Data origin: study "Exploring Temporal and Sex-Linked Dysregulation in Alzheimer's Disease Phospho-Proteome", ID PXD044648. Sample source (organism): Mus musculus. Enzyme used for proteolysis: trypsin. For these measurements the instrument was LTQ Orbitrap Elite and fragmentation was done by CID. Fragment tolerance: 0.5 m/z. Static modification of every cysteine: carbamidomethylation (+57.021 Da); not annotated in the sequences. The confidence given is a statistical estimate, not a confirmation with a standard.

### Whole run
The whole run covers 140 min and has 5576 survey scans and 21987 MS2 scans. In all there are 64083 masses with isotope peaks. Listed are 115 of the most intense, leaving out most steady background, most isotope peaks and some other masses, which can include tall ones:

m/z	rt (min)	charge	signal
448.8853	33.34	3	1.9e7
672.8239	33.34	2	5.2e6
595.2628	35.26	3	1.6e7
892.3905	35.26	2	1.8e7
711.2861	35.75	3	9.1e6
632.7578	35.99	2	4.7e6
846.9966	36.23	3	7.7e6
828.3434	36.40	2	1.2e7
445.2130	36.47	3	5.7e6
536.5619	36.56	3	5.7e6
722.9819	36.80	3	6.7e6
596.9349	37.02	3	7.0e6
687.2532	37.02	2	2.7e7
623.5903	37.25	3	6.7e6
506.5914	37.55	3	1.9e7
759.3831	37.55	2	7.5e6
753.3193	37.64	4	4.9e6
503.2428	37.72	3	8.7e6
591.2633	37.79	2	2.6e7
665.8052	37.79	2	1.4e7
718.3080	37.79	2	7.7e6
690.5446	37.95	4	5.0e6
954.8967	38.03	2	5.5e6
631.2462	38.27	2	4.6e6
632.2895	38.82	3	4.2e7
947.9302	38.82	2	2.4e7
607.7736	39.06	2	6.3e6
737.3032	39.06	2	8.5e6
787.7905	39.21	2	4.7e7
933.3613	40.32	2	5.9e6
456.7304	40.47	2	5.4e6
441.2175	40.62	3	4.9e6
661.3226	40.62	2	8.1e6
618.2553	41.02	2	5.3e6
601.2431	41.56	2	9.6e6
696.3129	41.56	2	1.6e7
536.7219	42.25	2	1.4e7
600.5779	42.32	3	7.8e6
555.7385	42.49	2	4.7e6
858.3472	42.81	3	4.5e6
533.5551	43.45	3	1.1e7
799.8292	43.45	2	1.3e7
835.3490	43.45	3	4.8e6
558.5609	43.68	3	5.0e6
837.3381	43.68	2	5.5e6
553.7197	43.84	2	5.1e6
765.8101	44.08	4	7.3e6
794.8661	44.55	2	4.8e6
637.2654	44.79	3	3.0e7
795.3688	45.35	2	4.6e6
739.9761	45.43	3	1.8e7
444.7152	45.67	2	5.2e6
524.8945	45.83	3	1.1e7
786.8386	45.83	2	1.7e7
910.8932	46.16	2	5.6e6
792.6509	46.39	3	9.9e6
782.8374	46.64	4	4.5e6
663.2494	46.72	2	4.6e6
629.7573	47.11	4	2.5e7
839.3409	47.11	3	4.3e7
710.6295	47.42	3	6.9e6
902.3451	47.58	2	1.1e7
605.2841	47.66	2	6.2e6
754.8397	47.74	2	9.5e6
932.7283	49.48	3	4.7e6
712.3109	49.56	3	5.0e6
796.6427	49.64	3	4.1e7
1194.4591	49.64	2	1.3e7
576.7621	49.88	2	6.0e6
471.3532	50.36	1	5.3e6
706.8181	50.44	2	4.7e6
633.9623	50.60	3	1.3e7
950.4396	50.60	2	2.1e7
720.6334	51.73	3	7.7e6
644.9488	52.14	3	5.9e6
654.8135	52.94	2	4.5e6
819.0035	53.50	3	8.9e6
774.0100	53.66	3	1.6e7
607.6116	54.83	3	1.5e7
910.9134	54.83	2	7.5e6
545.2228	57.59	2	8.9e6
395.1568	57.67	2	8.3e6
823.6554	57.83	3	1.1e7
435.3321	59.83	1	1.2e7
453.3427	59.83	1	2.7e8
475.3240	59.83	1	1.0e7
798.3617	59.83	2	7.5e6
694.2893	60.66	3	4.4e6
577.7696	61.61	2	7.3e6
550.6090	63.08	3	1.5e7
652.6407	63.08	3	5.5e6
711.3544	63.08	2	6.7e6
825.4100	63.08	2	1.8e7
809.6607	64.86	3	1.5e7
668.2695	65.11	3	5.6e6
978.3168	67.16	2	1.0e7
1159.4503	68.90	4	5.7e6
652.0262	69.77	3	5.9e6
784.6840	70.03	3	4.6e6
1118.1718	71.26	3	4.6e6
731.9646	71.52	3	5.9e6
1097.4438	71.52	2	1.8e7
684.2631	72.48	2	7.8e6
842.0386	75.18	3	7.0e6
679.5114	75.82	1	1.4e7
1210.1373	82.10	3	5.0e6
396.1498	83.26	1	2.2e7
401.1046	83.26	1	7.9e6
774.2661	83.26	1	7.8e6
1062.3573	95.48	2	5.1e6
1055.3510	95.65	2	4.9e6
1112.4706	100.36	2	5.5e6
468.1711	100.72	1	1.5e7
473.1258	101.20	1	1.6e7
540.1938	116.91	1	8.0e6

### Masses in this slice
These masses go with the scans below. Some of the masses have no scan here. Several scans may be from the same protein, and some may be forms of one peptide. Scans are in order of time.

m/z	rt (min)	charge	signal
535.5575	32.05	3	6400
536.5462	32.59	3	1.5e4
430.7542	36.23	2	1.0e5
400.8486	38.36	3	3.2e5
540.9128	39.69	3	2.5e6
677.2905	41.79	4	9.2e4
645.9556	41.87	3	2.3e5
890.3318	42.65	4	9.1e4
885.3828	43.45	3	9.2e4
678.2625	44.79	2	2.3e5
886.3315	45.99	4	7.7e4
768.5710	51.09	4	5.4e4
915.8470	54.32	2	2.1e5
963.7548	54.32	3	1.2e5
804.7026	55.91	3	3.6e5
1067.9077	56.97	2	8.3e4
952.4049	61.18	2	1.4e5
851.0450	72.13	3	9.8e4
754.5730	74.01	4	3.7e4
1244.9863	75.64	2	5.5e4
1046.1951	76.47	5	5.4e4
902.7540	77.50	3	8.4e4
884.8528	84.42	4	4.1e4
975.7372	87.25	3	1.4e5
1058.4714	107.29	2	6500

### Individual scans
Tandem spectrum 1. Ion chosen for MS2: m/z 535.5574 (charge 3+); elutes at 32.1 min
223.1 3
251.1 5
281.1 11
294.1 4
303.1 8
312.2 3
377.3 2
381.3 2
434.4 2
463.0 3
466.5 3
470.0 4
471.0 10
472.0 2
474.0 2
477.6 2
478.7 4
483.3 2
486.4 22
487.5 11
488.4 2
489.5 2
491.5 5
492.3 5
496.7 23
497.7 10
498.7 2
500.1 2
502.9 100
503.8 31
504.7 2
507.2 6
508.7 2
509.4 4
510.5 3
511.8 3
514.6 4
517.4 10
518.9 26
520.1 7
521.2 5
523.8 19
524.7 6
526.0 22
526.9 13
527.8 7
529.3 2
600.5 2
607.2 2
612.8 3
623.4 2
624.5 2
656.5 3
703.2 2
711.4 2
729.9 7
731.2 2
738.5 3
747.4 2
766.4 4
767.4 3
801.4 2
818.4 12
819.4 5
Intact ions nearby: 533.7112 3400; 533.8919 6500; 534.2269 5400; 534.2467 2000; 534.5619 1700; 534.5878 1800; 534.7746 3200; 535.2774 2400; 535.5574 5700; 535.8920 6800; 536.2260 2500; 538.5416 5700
Labelled peaks:
  381.3 y3
  623.4 y6
  312.2 y6^2+
  738.5 y7
  294.1 b2
  502.9 parent-H3PO4^3+
Proposed peptides:
- RHS[+79.9663]YENDGGQPHK	moderate, 65%
- RHSY[+79.9663]ENDGGQPHK	very weak, 35%
Same sequence; the site is what is uncertain.
Source protein: Nuclear cap-binding protein subunit 1 (Ncbp1, Q3UYV9)

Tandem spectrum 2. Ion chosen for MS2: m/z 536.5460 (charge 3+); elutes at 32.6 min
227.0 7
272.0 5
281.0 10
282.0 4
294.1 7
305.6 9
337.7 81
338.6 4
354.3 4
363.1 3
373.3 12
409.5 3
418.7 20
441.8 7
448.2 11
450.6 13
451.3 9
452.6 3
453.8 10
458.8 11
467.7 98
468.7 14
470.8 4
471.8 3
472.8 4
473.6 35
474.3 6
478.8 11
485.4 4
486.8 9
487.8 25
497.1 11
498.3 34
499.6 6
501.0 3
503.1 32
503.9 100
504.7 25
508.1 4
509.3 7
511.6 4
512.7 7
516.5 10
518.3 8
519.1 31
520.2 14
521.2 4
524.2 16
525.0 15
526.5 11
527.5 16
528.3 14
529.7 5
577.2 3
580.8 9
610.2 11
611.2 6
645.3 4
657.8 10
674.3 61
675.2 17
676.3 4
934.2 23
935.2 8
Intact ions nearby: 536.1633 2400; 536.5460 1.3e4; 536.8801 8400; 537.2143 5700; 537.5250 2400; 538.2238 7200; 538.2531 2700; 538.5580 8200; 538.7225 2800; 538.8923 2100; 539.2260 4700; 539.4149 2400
Labelled peaks:
  448.2 y4
  577.2 y5
  674.3 y6
  337.7 y6^2+
  450.6 y8^2+
  657.8 y11^2+
  294.1 b2
  934.2 b7
  467.7 b7^2+
  516.5 b8^2+
  580.8 b9^2+
  645.3 b10^2+
  485.4 y9-H3PO4^2+
  363.1 b3-H2O
  524.2 b4-NH3
  610.2 b5-H3PO4
  305.6 b5-H3PO4^2+
  354.3 b6-H3PO4^2+
  418.7 b7-H3PO4^2+
  458.8 b7-H2O^2+
  503.9 parent-H3PO4^3+
  675.2 y6 isotope
  935.2 b7 isotope
Proposed peptides:
- RHSCS[+79.9663]PEPEEGSR	strong, 85%
- RHS[+79.9663]CSPEPEEGSR	very weak, 10%
Same sequence; the site is what is uncertain.
Source protein: Cullin-9 (Cul9, Q80TT8)

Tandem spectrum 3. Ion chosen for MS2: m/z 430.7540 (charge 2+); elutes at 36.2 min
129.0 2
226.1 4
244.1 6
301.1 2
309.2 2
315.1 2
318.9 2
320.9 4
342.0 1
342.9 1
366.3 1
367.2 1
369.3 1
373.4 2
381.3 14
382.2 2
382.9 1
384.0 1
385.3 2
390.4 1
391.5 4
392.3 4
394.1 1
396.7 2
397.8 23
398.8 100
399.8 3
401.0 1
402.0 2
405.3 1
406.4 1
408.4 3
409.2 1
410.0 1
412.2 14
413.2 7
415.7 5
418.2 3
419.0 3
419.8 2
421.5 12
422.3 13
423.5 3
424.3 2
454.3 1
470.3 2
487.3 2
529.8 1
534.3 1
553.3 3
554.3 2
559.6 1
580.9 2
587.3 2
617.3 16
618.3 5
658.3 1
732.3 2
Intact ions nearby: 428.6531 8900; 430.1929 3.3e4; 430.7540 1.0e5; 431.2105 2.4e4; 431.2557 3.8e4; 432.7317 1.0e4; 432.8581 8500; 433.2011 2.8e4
Labelled peaks: no assignments
Proposed peptides: unknown

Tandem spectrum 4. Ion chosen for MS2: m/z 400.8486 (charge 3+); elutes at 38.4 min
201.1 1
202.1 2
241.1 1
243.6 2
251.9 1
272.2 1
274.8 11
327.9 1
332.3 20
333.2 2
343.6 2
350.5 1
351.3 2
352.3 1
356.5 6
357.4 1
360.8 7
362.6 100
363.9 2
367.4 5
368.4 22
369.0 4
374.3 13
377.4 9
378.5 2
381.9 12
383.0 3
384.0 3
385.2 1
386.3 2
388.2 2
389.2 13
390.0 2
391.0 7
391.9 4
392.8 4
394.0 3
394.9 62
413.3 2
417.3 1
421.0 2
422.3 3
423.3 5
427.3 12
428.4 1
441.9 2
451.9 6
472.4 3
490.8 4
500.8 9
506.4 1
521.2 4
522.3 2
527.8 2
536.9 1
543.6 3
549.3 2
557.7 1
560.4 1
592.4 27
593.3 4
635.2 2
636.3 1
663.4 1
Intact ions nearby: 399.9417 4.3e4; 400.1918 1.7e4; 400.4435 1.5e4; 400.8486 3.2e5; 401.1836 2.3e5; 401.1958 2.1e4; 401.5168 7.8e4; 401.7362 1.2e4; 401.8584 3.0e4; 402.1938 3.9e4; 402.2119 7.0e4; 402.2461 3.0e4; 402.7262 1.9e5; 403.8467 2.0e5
Labelled peaks:
  360.8 y6^2+
  389.2 y7^2+
  362.6 b6^2+
  374.3 y3-NH3
  422.3 b8-H3PO4^2+
  368.4 parent-H3PO4^3+
  394.9 parent-H2O^3+
Proposed peptides:
- QQS[+79.9663]GELSMLK	strong, 85%
- QQSGELS[+79.9663]MLK	very weak, 5%
Same sequence; the site is what is uncertain.
Source protein: Forkhead-associated domain-containing protein 1 (Fhad1, A6PWD2)

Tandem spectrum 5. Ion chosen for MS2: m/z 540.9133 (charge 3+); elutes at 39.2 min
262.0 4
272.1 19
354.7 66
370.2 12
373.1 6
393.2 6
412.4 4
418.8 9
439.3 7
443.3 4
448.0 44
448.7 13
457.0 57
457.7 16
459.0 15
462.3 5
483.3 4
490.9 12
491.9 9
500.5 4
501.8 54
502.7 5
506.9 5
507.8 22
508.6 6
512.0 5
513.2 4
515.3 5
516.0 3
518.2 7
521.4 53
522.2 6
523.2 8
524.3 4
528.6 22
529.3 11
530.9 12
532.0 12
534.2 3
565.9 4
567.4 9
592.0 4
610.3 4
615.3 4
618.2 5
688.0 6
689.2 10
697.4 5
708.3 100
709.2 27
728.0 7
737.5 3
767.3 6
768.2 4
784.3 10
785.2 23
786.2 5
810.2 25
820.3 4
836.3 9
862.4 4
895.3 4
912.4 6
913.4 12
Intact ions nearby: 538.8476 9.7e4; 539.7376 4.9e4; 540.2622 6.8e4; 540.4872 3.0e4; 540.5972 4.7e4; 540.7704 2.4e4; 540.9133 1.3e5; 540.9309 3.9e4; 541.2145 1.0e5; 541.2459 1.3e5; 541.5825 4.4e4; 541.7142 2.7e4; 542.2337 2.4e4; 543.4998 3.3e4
Labelled peaks: no assignments
Proposed peptides: no peptide assigned

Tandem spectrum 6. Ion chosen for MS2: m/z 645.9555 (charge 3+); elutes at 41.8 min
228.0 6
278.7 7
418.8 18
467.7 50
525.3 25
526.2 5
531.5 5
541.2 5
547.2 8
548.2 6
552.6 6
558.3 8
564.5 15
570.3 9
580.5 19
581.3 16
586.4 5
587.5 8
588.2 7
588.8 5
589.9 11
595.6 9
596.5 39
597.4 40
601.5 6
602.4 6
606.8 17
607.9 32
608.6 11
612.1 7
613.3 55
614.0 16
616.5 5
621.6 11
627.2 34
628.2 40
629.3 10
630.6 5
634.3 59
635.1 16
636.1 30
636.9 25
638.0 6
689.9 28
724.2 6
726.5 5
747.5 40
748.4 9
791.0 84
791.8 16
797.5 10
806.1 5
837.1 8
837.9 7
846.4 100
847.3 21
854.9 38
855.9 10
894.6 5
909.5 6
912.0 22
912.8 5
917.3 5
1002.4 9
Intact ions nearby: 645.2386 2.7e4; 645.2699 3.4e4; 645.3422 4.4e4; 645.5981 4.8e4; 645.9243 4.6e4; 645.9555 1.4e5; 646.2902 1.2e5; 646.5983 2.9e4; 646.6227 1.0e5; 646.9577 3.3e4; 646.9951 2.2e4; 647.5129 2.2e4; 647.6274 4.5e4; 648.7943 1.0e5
Labelled peaks:
  278.7 y5^2+
  467.7 y8^2+
  525.3 y9^2+
  589.9 y10^2+
  689.9 y12^2+
  747.5 y13^2+
  791.0 y14^2+
  854.9 y15^2+
  570.3 y15^3+
  912.0 y16^2+
  608.6 y16^3+
  228.0 b2
  558.3 b5
  1002.4 b9
  418.8 y8-H3PO4^2+
  597.4 y11-H3PO4^2+
  806.1 y15-H3PO4^2+
  627.2 b6-H2O
  628.2 b6-NH3
  613.3 parent-H3PO4^3+
  629.3 b6-NH3 isotope
Proposed peptides:
- LNQSDSIEDPNS[+79.9663]PAGRR	very strong, 99%
Source protein: Protein Hook homolog 3 (Hook3, Q8BUK6)

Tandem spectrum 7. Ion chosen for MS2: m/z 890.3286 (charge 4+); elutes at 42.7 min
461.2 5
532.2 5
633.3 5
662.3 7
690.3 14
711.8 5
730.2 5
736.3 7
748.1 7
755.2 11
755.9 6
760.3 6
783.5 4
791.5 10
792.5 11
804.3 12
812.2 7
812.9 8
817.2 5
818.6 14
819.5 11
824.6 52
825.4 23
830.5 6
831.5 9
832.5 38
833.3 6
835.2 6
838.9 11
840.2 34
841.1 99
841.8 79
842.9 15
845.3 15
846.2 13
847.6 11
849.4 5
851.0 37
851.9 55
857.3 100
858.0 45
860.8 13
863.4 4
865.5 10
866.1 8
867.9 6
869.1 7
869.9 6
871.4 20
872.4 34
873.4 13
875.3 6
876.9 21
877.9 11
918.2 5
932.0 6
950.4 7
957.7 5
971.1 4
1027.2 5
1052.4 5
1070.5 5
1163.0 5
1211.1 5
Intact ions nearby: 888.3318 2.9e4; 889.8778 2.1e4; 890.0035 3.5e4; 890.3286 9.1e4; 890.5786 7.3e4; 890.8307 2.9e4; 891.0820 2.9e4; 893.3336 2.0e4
Labelled peaks:
  461.2 y4
  532.2 y5
  633.3 y6
  690.3 y7
  876.9 y16^2+
  835.2 b10
  730.2 b9-H2O
  817.2 b10-H2O
Proposed peptides:
- EGGGDSSASSPTEEEQEQGEM[+15.9949]SACS[+79.9663]DEGTAQEGK selected as M+1	very weak, 35%
- EGGGDSSASSPTEEEQEQGEM[+15.9949]S[+79.9663]ACSDEGTAQEGK selected as M+1	very weak, 20%
- EGGGDSSASS[+79.9663]PTEEEQEQGEM[+15.9949]SACSDEGTAQEGK selected as M+1	very weak, 15%
- EGGGDSSASSPT[+79.9663]EEEQEQGEM[+15.9949]SACSDEGTAQEGK selected as M+1	very weak, 5%
Same sequence; the site is what is uncertain.
Source protein: MARCKS-related protein (Marcksl1, P28667), if the peptide is right

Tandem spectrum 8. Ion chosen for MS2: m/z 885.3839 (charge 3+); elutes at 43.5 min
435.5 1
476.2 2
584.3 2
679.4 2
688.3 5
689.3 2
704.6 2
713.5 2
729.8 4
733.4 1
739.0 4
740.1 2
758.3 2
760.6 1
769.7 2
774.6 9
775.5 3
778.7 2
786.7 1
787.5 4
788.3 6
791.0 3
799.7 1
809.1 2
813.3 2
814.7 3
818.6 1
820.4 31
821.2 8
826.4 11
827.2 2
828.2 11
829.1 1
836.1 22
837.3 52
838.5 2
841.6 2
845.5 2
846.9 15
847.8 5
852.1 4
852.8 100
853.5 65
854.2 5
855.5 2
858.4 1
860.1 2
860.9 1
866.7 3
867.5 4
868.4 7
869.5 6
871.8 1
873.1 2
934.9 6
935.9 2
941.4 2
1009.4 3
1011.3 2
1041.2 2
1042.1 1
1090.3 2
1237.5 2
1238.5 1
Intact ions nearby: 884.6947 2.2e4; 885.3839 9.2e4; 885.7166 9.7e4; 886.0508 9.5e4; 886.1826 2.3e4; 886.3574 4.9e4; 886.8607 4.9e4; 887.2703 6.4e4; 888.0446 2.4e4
Labelled peaks:
  1009.4 y9
  584.3 b6
  704.6 b16^2+
  837.3 y7-H2O
  836.1 y18-H2O^2+
  739.0 b17-H3PO4^2+
  774.6 b18-H3PO4^2+
  934.9 b21-H3PO4^2+
  852.8 parent-H3PO4^3+
  838.5 y7-H2O isotope
Proposed peptides:
- GGALREERPGAAGGGAS[+79.9663]APGS[+79.9663]PDETAR	strong, 90%
Source protein: Protocadherin-8 (Pcdh8, Q7TSK3)

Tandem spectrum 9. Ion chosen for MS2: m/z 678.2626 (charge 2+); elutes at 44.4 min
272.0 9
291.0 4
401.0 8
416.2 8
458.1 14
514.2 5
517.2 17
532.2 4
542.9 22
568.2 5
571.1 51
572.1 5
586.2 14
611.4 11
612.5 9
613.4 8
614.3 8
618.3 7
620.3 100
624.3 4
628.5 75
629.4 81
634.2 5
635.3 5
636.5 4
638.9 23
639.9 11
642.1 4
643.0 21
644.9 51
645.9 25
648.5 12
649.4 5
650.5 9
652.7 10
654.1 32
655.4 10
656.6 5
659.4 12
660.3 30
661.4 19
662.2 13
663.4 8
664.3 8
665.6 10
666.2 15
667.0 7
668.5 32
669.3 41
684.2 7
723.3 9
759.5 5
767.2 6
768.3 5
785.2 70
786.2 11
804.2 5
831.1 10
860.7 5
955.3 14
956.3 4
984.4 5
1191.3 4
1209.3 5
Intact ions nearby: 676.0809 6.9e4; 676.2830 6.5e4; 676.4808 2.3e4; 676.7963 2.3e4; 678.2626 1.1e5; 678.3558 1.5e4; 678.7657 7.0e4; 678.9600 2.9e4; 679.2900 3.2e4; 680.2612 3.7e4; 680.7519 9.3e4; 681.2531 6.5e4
Labelled peaks:
  291.0 y3
  517.2 y5
  684.2 y6
  785.2 y7
  955.3 y9
  542.9 y10^2+
  272.0 b2
  401.0 b3
  458.1 b4
  571.1 b5
  1209.3 b11
  586.2 y6-H3PO4
  666.2 y6-H2O
  767.2 y7-H2O
  1191.3 b11-H2O
  629.4 parent-H3PO4^2+
  669.3 parent-H2O^2+
  572.1 b5 isotope
  786.2 y7 isotope
  956.3 y9 isotope
Proposed peptides:
- [-17.0265]-QCEGITS[+79.9663]PEGSK	very strong, 99%
Source protein: Protein phosphatase methylesterase 1 (Ppme1, Q8BVQ5)

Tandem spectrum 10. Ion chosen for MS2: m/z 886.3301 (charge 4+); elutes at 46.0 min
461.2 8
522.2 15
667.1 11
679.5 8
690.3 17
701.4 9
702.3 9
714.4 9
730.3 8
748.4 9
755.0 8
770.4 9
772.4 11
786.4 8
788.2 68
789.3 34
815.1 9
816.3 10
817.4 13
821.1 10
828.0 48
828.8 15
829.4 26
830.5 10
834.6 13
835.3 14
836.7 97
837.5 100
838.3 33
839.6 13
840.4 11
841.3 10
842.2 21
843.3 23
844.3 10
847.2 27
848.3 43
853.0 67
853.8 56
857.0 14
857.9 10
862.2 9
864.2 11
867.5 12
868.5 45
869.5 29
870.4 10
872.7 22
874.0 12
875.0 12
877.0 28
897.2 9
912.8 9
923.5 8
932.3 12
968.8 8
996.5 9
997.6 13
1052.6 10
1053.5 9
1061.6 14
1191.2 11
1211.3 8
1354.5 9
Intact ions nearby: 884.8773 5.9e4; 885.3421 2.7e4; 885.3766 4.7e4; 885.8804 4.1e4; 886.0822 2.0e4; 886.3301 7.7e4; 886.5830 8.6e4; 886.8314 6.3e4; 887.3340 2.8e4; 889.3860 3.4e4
Labelled peaks:
  461.2 y4
  690.3 y7
  997.6 y18^2+
  1061.6 y19^2+
  748.4 b9
  835.3 b10
  932.3 b11
  839.6 b17^2+
  996.5 b20^2+
  730.3 b9-H2O
  817.4 b10-H2O
Proposed peptides:
- EGGGDSSASSPTEEEQEQGEMSACS[+79.9663]DEGTAQEGK selected as M+1	very weak, 35%
- EGGGDSSASSPTEEEQEQGEMS[+79.9663]ACSDEGTAQEGK selected as M+1	very weak, 20%
- EGGGDSSASSPT[+79.9663]EEEQEQGEMSACSDEGTAQEGK selected as M+1	very weak, 10%
- EGGGDSSASS[+79.9663]PTEEEQEQGEMSACSDEGTAQEGK selected as M+1	very weak, 10%
Same sequence; the site is what is uncertain.
Source protein: MARCKS-related protein (Marcksl1, P28667), if the peptide is right

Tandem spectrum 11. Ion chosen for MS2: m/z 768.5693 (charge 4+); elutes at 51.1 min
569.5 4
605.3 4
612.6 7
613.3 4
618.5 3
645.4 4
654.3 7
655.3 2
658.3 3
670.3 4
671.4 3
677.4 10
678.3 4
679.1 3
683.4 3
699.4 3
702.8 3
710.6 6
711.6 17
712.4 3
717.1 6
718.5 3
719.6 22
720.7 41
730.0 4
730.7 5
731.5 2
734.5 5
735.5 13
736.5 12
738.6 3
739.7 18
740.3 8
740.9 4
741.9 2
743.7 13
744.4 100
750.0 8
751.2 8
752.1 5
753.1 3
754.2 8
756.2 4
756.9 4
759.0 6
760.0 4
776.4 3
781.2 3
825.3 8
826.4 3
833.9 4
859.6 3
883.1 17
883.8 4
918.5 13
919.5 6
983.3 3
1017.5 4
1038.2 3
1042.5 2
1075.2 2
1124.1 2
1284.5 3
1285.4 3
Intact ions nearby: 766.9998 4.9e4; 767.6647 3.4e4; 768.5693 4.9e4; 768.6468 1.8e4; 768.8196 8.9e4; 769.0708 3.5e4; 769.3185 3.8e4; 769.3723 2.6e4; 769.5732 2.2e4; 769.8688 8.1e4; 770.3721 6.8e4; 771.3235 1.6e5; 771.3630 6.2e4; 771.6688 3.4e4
Labelled peaks:
  677.4 y12^2+
  883.1 y15^2+
  918.5 y16^2+
  683.4 b7
  754.2 b8
  605.3 b13-H3PO4^2+
  711.6 b14^2+ or y18^3+
  744.4 parent-H3PO4^4+
Proposed peptides:
- RGPAETAAADS[+79.9663]EADT[+79.9663]DPEEERIEAGPAR	strong, 90%
Source protein: F-box only protein 31 (Fbxo31, Q3TQF0)

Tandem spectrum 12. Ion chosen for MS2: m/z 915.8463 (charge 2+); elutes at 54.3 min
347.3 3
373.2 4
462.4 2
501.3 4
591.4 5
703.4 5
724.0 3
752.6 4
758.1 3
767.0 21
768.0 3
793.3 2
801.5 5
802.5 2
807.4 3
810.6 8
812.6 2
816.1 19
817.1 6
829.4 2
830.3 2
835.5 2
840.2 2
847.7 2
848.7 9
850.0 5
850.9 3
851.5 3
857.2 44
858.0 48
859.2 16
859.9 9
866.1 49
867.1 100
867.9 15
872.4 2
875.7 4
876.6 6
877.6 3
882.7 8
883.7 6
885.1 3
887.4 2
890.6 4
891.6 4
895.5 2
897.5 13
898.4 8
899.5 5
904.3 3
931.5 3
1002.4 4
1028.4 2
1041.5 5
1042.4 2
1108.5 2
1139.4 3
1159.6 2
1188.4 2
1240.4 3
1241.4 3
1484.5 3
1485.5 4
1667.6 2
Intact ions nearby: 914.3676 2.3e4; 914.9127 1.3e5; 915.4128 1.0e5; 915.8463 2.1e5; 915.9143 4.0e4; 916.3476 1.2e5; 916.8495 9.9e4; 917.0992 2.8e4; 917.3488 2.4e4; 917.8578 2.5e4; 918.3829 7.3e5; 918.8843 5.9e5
Labelled peaks:
  347.3 y3
  462.4 y4
  591.4 y5
  835.5 y7
  1002.4 y8
  1139.4 y9
  724.0 y11^2+
  816.1 y13^2+
  829.4 b7
  1240.4 b10
  1484.5 b12
  904.3 y8-H3PO4
  1041.5 y9-H3PO4
  1188.4 y10-H3PO4
  767.0 y13-H3PO4^2+
  810.6 y14-H3PO4^2+
  867.1 parent-H3PO4^2+
  1042.4 y9-H3PO4 isotope
  1241.4 b10 isotope
Proposed peptides:
- [+42.0106]-ASPSCFHS[+79.9663]EDEDSLK	very strong, 99%
Source protein: cAMP-dependent protein kinase type I-beta regulatory subunit (Prkar1b, P12849)

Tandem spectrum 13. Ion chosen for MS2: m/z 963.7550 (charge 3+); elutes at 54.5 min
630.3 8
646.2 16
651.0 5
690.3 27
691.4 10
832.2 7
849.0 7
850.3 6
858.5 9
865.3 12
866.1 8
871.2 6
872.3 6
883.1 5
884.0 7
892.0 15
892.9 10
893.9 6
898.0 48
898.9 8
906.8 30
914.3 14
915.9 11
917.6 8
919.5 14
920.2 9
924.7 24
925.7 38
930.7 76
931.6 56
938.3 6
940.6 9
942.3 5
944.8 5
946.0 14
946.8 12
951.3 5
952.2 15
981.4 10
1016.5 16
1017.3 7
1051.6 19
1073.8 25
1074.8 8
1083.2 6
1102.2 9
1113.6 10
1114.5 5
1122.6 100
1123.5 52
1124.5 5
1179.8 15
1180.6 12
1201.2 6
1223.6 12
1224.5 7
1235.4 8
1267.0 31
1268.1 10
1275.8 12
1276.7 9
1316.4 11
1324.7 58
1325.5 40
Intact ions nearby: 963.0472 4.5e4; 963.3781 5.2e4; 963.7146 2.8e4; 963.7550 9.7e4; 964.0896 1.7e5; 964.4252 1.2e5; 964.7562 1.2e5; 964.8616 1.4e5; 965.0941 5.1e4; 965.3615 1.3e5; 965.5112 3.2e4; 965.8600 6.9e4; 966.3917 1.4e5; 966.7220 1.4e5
Labelled peaks:
  690.3 y6
  651.0 y11^2+
  1122.6 y20^2+
  1223.6 y22^2+
  1267.0 y23^2+
  1324.7 y24^2+
  646.2 b6
  858.5 b8
  872.3 y8-H3PO4
  1275.8 y24-H3PO4^2+
  942.3 b9-NH3
  951.3 b18-H2O^2+
  1051.6 b20-H3PO4^2+
  1016.5 y18^2+ or b10
  1073.8 y19^2+ or y20-H3PO4^2+
  930.7 parent-H3PO4^3+
  691.4 y6 isotope
Proposed peptides:
- LQDSSDPDTGSEEEVSSRLS[+79.9663]PPHSPR	weak, 55%
- LQDSSDPDT[+79.9663]GSEEEVSSRLSPPHSPR	very weak, 25%
- LQDSSDPDTGSEEEVSS[+79.9663]RLSPPHSPR	very weak, 5%
- LQDSSDPDTGSEEEVS[+79.9663]SRLSPPHSPR	very weak, 5%
Same sequence; the site is what is uncertain.
Source protein: Rho guanine nucleotide exchange factor 2 (Arhgef2, Q60875)

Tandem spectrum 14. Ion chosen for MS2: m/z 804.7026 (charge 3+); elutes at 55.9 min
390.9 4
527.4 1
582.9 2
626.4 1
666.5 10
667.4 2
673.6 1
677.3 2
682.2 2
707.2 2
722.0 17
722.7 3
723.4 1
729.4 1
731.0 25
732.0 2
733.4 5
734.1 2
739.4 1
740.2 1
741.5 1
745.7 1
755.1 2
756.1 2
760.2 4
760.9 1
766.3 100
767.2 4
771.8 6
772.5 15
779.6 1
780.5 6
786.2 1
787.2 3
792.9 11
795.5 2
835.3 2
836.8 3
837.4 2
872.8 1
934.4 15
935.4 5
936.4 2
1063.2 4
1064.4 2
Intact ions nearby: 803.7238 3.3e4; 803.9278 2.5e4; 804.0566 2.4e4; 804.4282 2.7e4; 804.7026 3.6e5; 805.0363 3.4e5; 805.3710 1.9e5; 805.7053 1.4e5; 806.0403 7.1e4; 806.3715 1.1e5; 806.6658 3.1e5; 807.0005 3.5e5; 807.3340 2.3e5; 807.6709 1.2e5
Labelled peaks:
  390.9 y7^2+
  731.0 y13^2+
  733.4 b13^2+
  682.2 y13-H3PO4^2+
  722.0 y13-H2O^2+
  835.3 b7-H2O
  666.5 y12^2+ or y6-NH3
  934.4 b8-H2O or b16-H2O^2+
  772.5 parent-H3PO4^3+
Proposed peptides:
- ESS[+79.9663]REALVEPASES[+79.9663]PRPALAR	weak, 40%
- ES[+79.9663]SREALVEPASES[+79.9663]PRPALAR	very weak, 35%
- ESS[+79.9663]REALVEPAS[+79.9663]ESPRPALAR	very weak, 5%
- ES[+79.9663]SREALVEPAS[+79.9663]ESPRPALAR	very weak, 5%
Same sequence; the site is what is uncertain.
Source protein: Na(+)/H(+) exchange regulatory cofactor NHE-RF1 (Nherf1, P70441)

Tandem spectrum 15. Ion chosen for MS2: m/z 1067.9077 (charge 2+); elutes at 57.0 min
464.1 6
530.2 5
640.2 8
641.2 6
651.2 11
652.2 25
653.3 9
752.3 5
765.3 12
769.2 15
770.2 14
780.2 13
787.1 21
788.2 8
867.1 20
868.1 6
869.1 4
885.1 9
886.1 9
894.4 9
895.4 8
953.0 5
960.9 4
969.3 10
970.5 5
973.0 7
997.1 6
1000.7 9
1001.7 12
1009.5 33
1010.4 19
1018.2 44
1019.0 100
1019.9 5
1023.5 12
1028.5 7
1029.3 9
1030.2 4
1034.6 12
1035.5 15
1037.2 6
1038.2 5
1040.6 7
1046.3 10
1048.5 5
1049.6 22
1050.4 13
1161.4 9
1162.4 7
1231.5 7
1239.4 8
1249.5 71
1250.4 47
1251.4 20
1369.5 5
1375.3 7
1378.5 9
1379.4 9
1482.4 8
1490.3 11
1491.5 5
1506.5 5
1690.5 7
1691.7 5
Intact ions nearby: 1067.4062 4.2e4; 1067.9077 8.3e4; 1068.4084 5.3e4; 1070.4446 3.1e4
Labelled peaks:
  464.1 y4
  652.2 y6
  765.3 y7
  894.4 y8
  1023.5 y9
  1249.5 y11
  1378.5 y12
  1506.5 y13
  885.1 b7
  1369.5 b11
  1482.4 b12
  1231.5 y11-H2O
  530.2 b5-H3PO4
  787.1 b7-H3PO4
  867.1 b7-H2O
  1018.2 parent-H3PO4^2+
  653.3 y6 isotope
  788.2 b7-H3PO4 isotope
  1250.4 y11 isotope
  1379.4 y12 isotope
Proposed peptides:
- ES[+79.9663]ESDQEPEEEIGMTSEK selected as M+1	strong, 90%
- ETDVAEDDVDS[+79.9663]VEEM[+15.9949]EVK	very weak, 5%
More than one peptide fits the precursor and some of the fragments.
Source protein: Ankyrin-2 (Ank2, Q8C8R3)

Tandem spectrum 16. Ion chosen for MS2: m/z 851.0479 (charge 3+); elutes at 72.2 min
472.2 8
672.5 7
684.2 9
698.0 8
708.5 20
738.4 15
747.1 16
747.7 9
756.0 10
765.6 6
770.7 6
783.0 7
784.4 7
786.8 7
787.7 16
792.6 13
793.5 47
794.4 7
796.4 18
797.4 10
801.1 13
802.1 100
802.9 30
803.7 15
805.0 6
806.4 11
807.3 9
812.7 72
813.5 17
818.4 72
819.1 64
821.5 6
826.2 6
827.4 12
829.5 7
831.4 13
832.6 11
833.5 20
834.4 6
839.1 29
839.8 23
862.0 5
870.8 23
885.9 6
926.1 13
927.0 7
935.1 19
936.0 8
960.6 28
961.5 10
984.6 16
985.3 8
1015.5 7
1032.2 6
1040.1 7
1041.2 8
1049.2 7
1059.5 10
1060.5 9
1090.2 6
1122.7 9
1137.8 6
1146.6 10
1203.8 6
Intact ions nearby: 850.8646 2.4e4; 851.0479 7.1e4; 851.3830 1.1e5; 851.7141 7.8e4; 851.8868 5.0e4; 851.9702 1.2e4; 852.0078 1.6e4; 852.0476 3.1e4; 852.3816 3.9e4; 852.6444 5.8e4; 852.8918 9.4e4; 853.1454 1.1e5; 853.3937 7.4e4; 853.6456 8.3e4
Labelled peaks:
  831.4 y7
  960.6 y8
  1059.5 y9
  756.0 y12^2+
  870.8 y14^2+
  935.1 y15^2+
  1049.2 y17^2+
  1122.7 y18^2+
  796.4 b13^2+
  1090.2 b18^2+
  1146.6 b19^2+
  821.5 y14-H3PO4^2+
  698.0 b12-H3PO4^2+
  747.1 b12^2+ or y12-H2O^2+
  984.6 y16^2+ or b17-H3PO4^2+
  818.4 parent-H3PO4^3+
  961.5 y8 isotope
  1060.5 y9 isotope
Proposed peptides:
- GSYM[+15.9949]EVEDNRS[+79.9663]QVETEDLILK	very strong, 99%
Source protein: Aquaporin-4 (Aqp4, A0A5F8MQ17)

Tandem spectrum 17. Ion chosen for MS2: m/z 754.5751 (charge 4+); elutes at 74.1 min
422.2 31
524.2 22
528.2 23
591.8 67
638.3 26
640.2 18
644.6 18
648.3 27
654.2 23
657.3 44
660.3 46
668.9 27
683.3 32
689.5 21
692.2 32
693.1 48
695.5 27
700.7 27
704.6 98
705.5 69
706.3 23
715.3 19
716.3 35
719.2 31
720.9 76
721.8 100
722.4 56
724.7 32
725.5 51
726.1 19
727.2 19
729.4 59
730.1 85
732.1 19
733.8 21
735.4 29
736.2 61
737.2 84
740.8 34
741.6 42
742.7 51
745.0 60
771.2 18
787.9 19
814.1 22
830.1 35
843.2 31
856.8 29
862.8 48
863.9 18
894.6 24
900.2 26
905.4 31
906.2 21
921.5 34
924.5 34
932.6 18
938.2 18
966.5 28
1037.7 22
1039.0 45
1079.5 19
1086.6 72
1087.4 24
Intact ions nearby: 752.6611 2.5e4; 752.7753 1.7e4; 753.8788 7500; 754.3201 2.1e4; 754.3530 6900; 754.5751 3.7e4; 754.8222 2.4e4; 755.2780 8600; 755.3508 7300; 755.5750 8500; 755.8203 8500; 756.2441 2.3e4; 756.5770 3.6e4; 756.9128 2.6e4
Labelled peaks:
  528.2 y5
  657.3 y6
  843.2 y7
  745.0 y13^2+
  668.9 y18^3+
  638.3 b5
  856.8 b15^2+
  900.2 b16^2+
  1086.6 b19^2+
  1037.7 b19-H3PO4^2+
  730.1 parent-H3PO4^4+
Proposed peptides:
- S[+79.9663]DLIEDEELEDTGKGSEDEWEQVGPK selected as M+1	weak, 50%
- SDLIEDEELEDTGKGS[+79.9663]EDEWEQVGPK selected as M+1	very weak, 30%
- SDLIEDEELEDT[+79.9663]GKGSEDEWEQVGPK selected as M+1	very weak, 5%
Same sequence; the site is what is uncertain.
Source protein: Ubiquitin carboxyl-terminal hydrolase 10 (Usp10, P52479)

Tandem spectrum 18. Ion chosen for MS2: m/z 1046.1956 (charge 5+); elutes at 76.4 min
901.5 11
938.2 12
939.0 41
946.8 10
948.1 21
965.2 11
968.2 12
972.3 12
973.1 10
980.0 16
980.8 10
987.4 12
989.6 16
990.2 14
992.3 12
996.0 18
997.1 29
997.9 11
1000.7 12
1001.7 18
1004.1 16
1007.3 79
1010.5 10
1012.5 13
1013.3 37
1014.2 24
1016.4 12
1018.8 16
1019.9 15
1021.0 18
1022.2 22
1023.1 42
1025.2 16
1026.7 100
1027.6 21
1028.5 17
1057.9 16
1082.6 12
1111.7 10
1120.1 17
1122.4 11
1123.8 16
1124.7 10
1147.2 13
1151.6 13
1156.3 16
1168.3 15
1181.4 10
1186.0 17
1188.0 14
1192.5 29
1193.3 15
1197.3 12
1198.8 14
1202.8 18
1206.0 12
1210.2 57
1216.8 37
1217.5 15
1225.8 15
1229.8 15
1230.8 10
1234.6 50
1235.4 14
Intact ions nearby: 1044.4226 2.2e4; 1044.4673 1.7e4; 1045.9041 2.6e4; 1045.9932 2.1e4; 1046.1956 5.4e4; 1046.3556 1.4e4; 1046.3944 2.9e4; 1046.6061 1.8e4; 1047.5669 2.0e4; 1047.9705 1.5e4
Labelled peaks: no assignments
Proposed peptides: no confident match

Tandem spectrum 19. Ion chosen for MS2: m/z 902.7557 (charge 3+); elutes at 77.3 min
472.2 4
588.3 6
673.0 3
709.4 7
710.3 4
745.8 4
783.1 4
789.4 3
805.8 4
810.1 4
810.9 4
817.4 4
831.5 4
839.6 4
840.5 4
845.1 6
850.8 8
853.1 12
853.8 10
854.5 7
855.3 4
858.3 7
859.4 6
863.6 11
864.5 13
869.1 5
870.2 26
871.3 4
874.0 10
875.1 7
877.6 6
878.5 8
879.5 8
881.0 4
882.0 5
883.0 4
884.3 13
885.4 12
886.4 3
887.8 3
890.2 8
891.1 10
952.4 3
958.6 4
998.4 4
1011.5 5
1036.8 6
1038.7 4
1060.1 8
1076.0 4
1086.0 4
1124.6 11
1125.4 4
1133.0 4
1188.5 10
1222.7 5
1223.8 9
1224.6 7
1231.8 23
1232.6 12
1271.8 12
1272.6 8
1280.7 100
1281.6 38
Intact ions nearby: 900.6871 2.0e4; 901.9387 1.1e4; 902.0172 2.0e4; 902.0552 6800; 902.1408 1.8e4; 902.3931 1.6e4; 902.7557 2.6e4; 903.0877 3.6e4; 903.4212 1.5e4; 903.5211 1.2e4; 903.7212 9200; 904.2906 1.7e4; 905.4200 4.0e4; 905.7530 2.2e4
Labelled peaks:
  588.3 y5
  958.6 y8
  952.4 y16^2+
  745.8 b13^2+
  1060.1 b18^2+
  1124.6 b19^2+
  1188.5 b20^2+
  1223.8 b21^2+
  1280.7 b22^2+
  1231.8 b22-H3PO4^2+
  1271.8 b22-H2O^2+
  890.2 b8 or b16-H3PO4^2+
  870.2 parent-H3PO4^3+
Proposed peptides:
- RVPS[+79.9663]PVSSEDDLQEEEQLEQAIK	moderate, 70%
- RVPSPVS[+79.9663]SEDDLQEEEQLEQAIK	very weak, 15%
- SGYSTARSAYSSYSAPVSSSLS[+79.9663]VRR	very weak, 10%
- RVPSPVSS[+79.9663]EDDLQEEEQLEQAIK	very weak, 5%
Source protein: Secretogranin-2 (Scg2, Q03517)

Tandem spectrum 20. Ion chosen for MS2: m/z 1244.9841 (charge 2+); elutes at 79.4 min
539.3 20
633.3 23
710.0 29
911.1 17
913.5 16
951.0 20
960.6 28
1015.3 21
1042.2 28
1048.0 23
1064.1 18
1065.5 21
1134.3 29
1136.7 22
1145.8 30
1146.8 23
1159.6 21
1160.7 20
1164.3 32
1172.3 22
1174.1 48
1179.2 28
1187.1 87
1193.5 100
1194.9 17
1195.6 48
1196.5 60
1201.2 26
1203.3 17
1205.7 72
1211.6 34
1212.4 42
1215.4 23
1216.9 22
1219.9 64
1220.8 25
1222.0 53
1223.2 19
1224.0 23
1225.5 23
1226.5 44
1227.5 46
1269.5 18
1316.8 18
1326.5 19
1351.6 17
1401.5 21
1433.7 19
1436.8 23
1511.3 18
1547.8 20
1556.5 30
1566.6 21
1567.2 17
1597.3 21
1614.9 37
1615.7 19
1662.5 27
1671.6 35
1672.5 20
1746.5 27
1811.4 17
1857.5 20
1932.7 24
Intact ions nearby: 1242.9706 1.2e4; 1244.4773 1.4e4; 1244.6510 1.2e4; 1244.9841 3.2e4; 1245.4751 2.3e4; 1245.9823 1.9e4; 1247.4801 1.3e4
Labelled peaks:
  633.3 y7
  1134.3 y12
  1746.5 y17
  1932.7 y18
  1227.5 b10
  539.3 b5-H2O
  913.5 b8-H2O
  1195.6 parent-H3PO4^2+
Proposed peptides:
- DNLTLWTSDT[+79.9663]QGDEAEAGEGGEN	weak, 45%
- DNLTLWTS[+79.9663]DTQGDEAEAGEGGEN	very weak, 20%
- DNLTLWT[+79.9663]SDTQGDEAEAGEGGEN	very weak, 15%
- DNLT[+79.9663]LWTSDTQGDEAEAGEGGEN	very weak, 5%
Same sequence; the site is what is uncertain.
Source protein: 14-3-3 protein zeta/delta (Ywhaz, P63101)

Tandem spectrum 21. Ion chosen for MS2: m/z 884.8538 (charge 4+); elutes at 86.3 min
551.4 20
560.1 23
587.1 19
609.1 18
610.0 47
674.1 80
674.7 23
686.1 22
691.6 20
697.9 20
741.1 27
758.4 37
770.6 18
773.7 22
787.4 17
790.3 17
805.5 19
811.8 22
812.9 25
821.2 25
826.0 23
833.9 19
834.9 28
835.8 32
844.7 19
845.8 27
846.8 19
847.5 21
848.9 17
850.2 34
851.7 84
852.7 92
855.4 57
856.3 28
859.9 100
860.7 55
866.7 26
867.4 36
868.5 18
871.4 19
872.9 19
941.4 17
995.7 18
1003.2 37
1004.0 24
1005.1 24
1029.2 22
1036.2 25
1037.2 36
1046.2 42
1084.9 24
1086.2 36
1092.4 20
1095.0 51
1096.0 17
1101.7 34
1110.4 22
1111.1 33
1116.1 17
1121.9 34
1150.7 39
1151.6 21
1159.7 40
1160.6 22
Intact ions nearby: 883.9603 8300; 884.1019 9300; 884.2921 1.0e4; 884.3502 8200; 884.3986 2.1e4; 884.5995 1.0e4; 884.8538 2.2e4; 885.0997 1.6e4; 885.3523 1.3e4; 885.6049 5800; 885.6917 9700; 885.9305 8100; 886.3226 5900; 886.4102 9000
Labelled peaks:
  560.1 y4
  871.4 b8-H2O
  1159.7 y20^2+ or b22^2+
Proposed peptides:
- TDDQENVSSDGAQPS[+79.9663]DGAS[+79.9663]PAKESEEKGEFHK	weak, 60%
- TDDQENVSSDGAQPSDGAS[+79.9663]PAKES[+79.9663]EEKGEFHK	very weak, 5%
- T[+79.9663]DDQENVSSDGAQPSDGAS[+79.9663]PAKESEEKGEFHK	very weak, 5%
Same sequence; the site is what is uncertain.
Source protein: Nuclear prelamin A recognition factor (Narf, Q9CYQ7), if the peptide is right

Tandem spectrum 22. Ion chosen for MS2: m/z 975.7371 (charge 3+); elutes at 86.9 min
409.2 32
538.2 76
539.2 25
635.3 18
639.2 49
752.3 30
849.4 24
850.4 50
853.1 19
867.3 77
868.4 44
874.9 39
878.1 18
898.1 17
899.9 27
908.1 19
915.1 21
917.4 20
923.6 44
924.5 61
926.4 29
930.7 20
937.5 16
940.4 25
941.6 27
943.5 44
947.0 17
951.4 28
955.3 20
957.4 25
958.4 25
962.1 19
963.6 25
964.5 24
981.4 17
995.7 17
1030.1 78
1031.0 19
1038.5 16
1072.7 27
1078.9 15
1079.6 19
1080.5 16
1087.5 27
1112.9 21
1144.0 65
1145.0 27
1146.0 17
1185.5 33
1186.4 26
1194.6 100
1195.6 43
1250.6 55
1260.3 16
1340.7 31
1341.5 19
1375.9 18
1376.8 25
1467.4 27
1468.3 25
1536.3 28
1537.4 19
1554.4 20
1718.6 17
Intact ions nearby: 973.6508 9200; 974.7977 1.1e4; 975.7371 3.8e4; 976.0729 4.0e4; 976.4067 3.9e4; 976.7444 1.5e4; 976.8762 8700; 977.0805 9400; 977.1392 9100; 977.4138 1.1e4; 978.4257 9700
Labelled peaks:
  409.2 y3
  538.2 y4
  639.2 y5
  752.3 y6
  867.3 y7
  1079.6 y9
  1467.4 b12
  1554.4 b13
  923.6 b15^2+
  1030.1 b17^2+
  1087.5 b18^2+
  1144.0 b19^2+
  1194.6 b20^2+
  1340.7 b22^2+
  1375.9 b23^2+
  849.4 y7-H2O
  850.4 b14-H2O^2+
  874.9 b15-H3PO4^2+
  924.5 b16-H3PO4^2+
  1038.5 b18-H3PO4^2+
  1185.5 b20-H2O^2+
  1260.3 y20^2+ or y21-H3PO4^2+
  943.5 parent-H3PO4^3+
  539.2 y4 isotope
  868.4 y7 isotope
  1080.5 y9 isotope
  1468.3 b12 isotope
Proposed peptides:
- NPPPQDYES[+79.9663]DDESYEVLDLTEYAR	moderate, 70%
- NPPPQDYESDDES[+79.9663]YEVLDLTEYAR	very weak, 15%
- NPPPQDY[+79.9663]ESDDESYEVLDLTEYAR	very weak, 5%
Same sequence; the site is what is uncertain.
Source protein: FUN14 domain-containing protein 1 (Fundc1, Q9DB70)

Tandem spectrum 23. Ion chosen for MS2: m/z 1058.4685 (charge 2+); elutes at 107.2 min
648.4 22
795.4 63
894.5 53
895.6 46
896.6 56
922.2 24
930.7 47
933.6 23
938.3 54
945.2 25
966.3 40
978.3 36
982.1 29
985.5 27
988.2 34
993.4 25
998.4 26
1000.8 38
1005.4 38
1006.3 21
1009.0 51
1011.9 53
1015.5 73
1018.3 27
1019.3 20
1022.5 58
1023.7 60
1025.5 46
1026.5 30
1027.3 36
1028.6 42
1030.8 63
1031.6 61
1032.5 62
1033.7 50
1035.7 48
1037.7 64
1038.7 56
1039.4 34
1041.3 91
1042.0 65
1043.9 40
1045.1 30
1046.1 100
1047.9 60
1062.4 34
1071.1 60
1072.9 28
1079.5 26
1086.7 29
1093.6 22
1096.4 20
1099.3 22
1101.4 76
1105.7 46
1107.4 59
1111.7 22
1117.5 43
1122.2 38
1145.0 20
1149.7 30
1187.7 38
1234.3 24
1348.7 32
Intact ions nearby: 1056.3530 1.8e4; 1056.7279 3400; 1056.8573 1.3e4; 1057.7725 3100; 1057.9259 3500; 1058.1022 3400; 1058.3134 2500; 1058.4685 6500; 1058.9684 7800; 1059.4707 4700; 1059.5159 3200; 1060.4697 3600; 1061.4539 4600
Labelled peaks:
  648.4 y5
  795.4 y6
  894.5 y7
  993.4 y8
  1348.7 y11
  1025.5 b10-H3PO4
  1026.5 b10-H3PO4 isotope
Proposed peptides:
- ASS[+79.9663]PDDDVQQVVFDLICK	moderate, 75%
- AS[+79.9663]SPDDDVQQVVFDLICK	very weak, 10%
Same sequence; the site is what is uncertain.
Source protein: Protein DOP1A (Dop1a, Q8BL99)

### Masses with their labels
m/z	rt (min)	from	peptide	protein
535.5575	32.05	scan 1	RHS[+79.9663]YENDGGQPHK (site uncertain)	Ncbp1
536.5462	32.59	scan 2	RHSCS[+79.9663]PEPEEGSR (site uncertain)	Cul9
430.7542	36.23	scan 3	unassigned	-
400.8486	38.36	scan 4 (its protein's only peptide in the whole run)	QQS[+79.9663]GELSMLK (site uncertain)	Fhad1 (rests on one peptide)
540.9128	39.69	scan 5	unassigned	-
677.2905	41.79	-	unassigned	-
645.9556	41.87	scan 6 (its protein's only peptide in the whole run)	LNQSDSIEDPNS[+79.9663]PAGRR	Hook3 (rests on one peptide)
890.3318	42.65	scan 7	EGGGDSSASSPTEEEQEQGEM[+15.9949]SACS[+79.9663]DEGTAQEGK selected as M+1 (only a guess)	Marcksl1, if the peptide is right
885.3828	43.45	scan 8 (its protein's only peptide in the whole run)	GGALREERPGAAGGGAS[+79.9663]APGS[+79.9663]PDETAR	Pcdh8 (rests on one peptide)
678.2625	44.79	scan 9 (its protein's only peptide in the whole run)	[-17.0265]-QCEGITS[+79.9663]PEGSK	Ppme1 (rests on one peptide)
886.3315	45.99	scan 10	EGGGDSSASSPTEEEQEQGEMSACS[+79.9663]DEGTAQEGK selected as M+1 (only a guess)	Marcksl1, if the peptide is right
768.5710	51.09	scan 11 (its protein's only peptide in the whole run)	RGPAETAAADS[+79.9663]EADT[+79.9663]DPEEERIEAGPAR	Fbxo31 (rests on one peptide)
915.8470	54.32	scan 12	[+42.0106]-ASPSCFHS[+79.9663]EDEDSLK	Prkar1b
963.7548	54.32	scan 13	LQDSSDPDTGSEEEVSSRLS[+79.9663]PPHSPR (site uncertain)	Arhgef2
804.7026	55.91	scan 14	ESS[+79.9663]REALVEPASES[+79.9663]PRPALAR (site uncertain)	Nherf1
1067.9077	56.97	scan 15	ES[+79.9663]ESDQEPEEEIGMTSEK selected as M+1	Ank2
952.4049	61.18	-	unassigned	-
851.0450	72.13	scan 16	GSYM[+15.9949]EVEDNRS[+79.9663]QVETEDLILK	Aqp4
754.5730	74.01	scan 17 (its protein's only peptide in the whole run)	S[+79.9663]DLIEDEELEDTGKGSEDEWEQVGPK selected as M+1 (site uncertain)	Usp10 (rests on one peptide)
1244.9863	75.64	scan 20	DNLTLWTSDT[+79.9663]QGDEAEAGEGGEN (site uncertain)	Ywhaz
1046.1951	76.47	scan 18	unassigned	-
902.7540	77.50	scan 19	RVPS[+79.9663]PVSSEDDLQEEEQLEQAIK (site uncertain)	Scg2
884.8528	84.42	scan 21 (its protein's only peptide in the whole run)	TDDQENVSSDGAQPS[+79.9663]DGAS[+79.9663]PAKESEEKGEFHK (uncertain)	Narf, if the peptide is right (rests on one peptide)
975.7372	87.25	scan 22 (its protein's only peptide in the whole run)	NPPPQDYES[+79.9663]DDESYEVLDLTEYAR (site uncertain)	Fundc1 (rests on one peptide)
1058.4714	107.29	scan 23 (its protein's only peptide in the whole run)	ASS[+79.9663]PDDDVQQVVFDLICK (site uncertain)	Dop1a (rests on one peptide)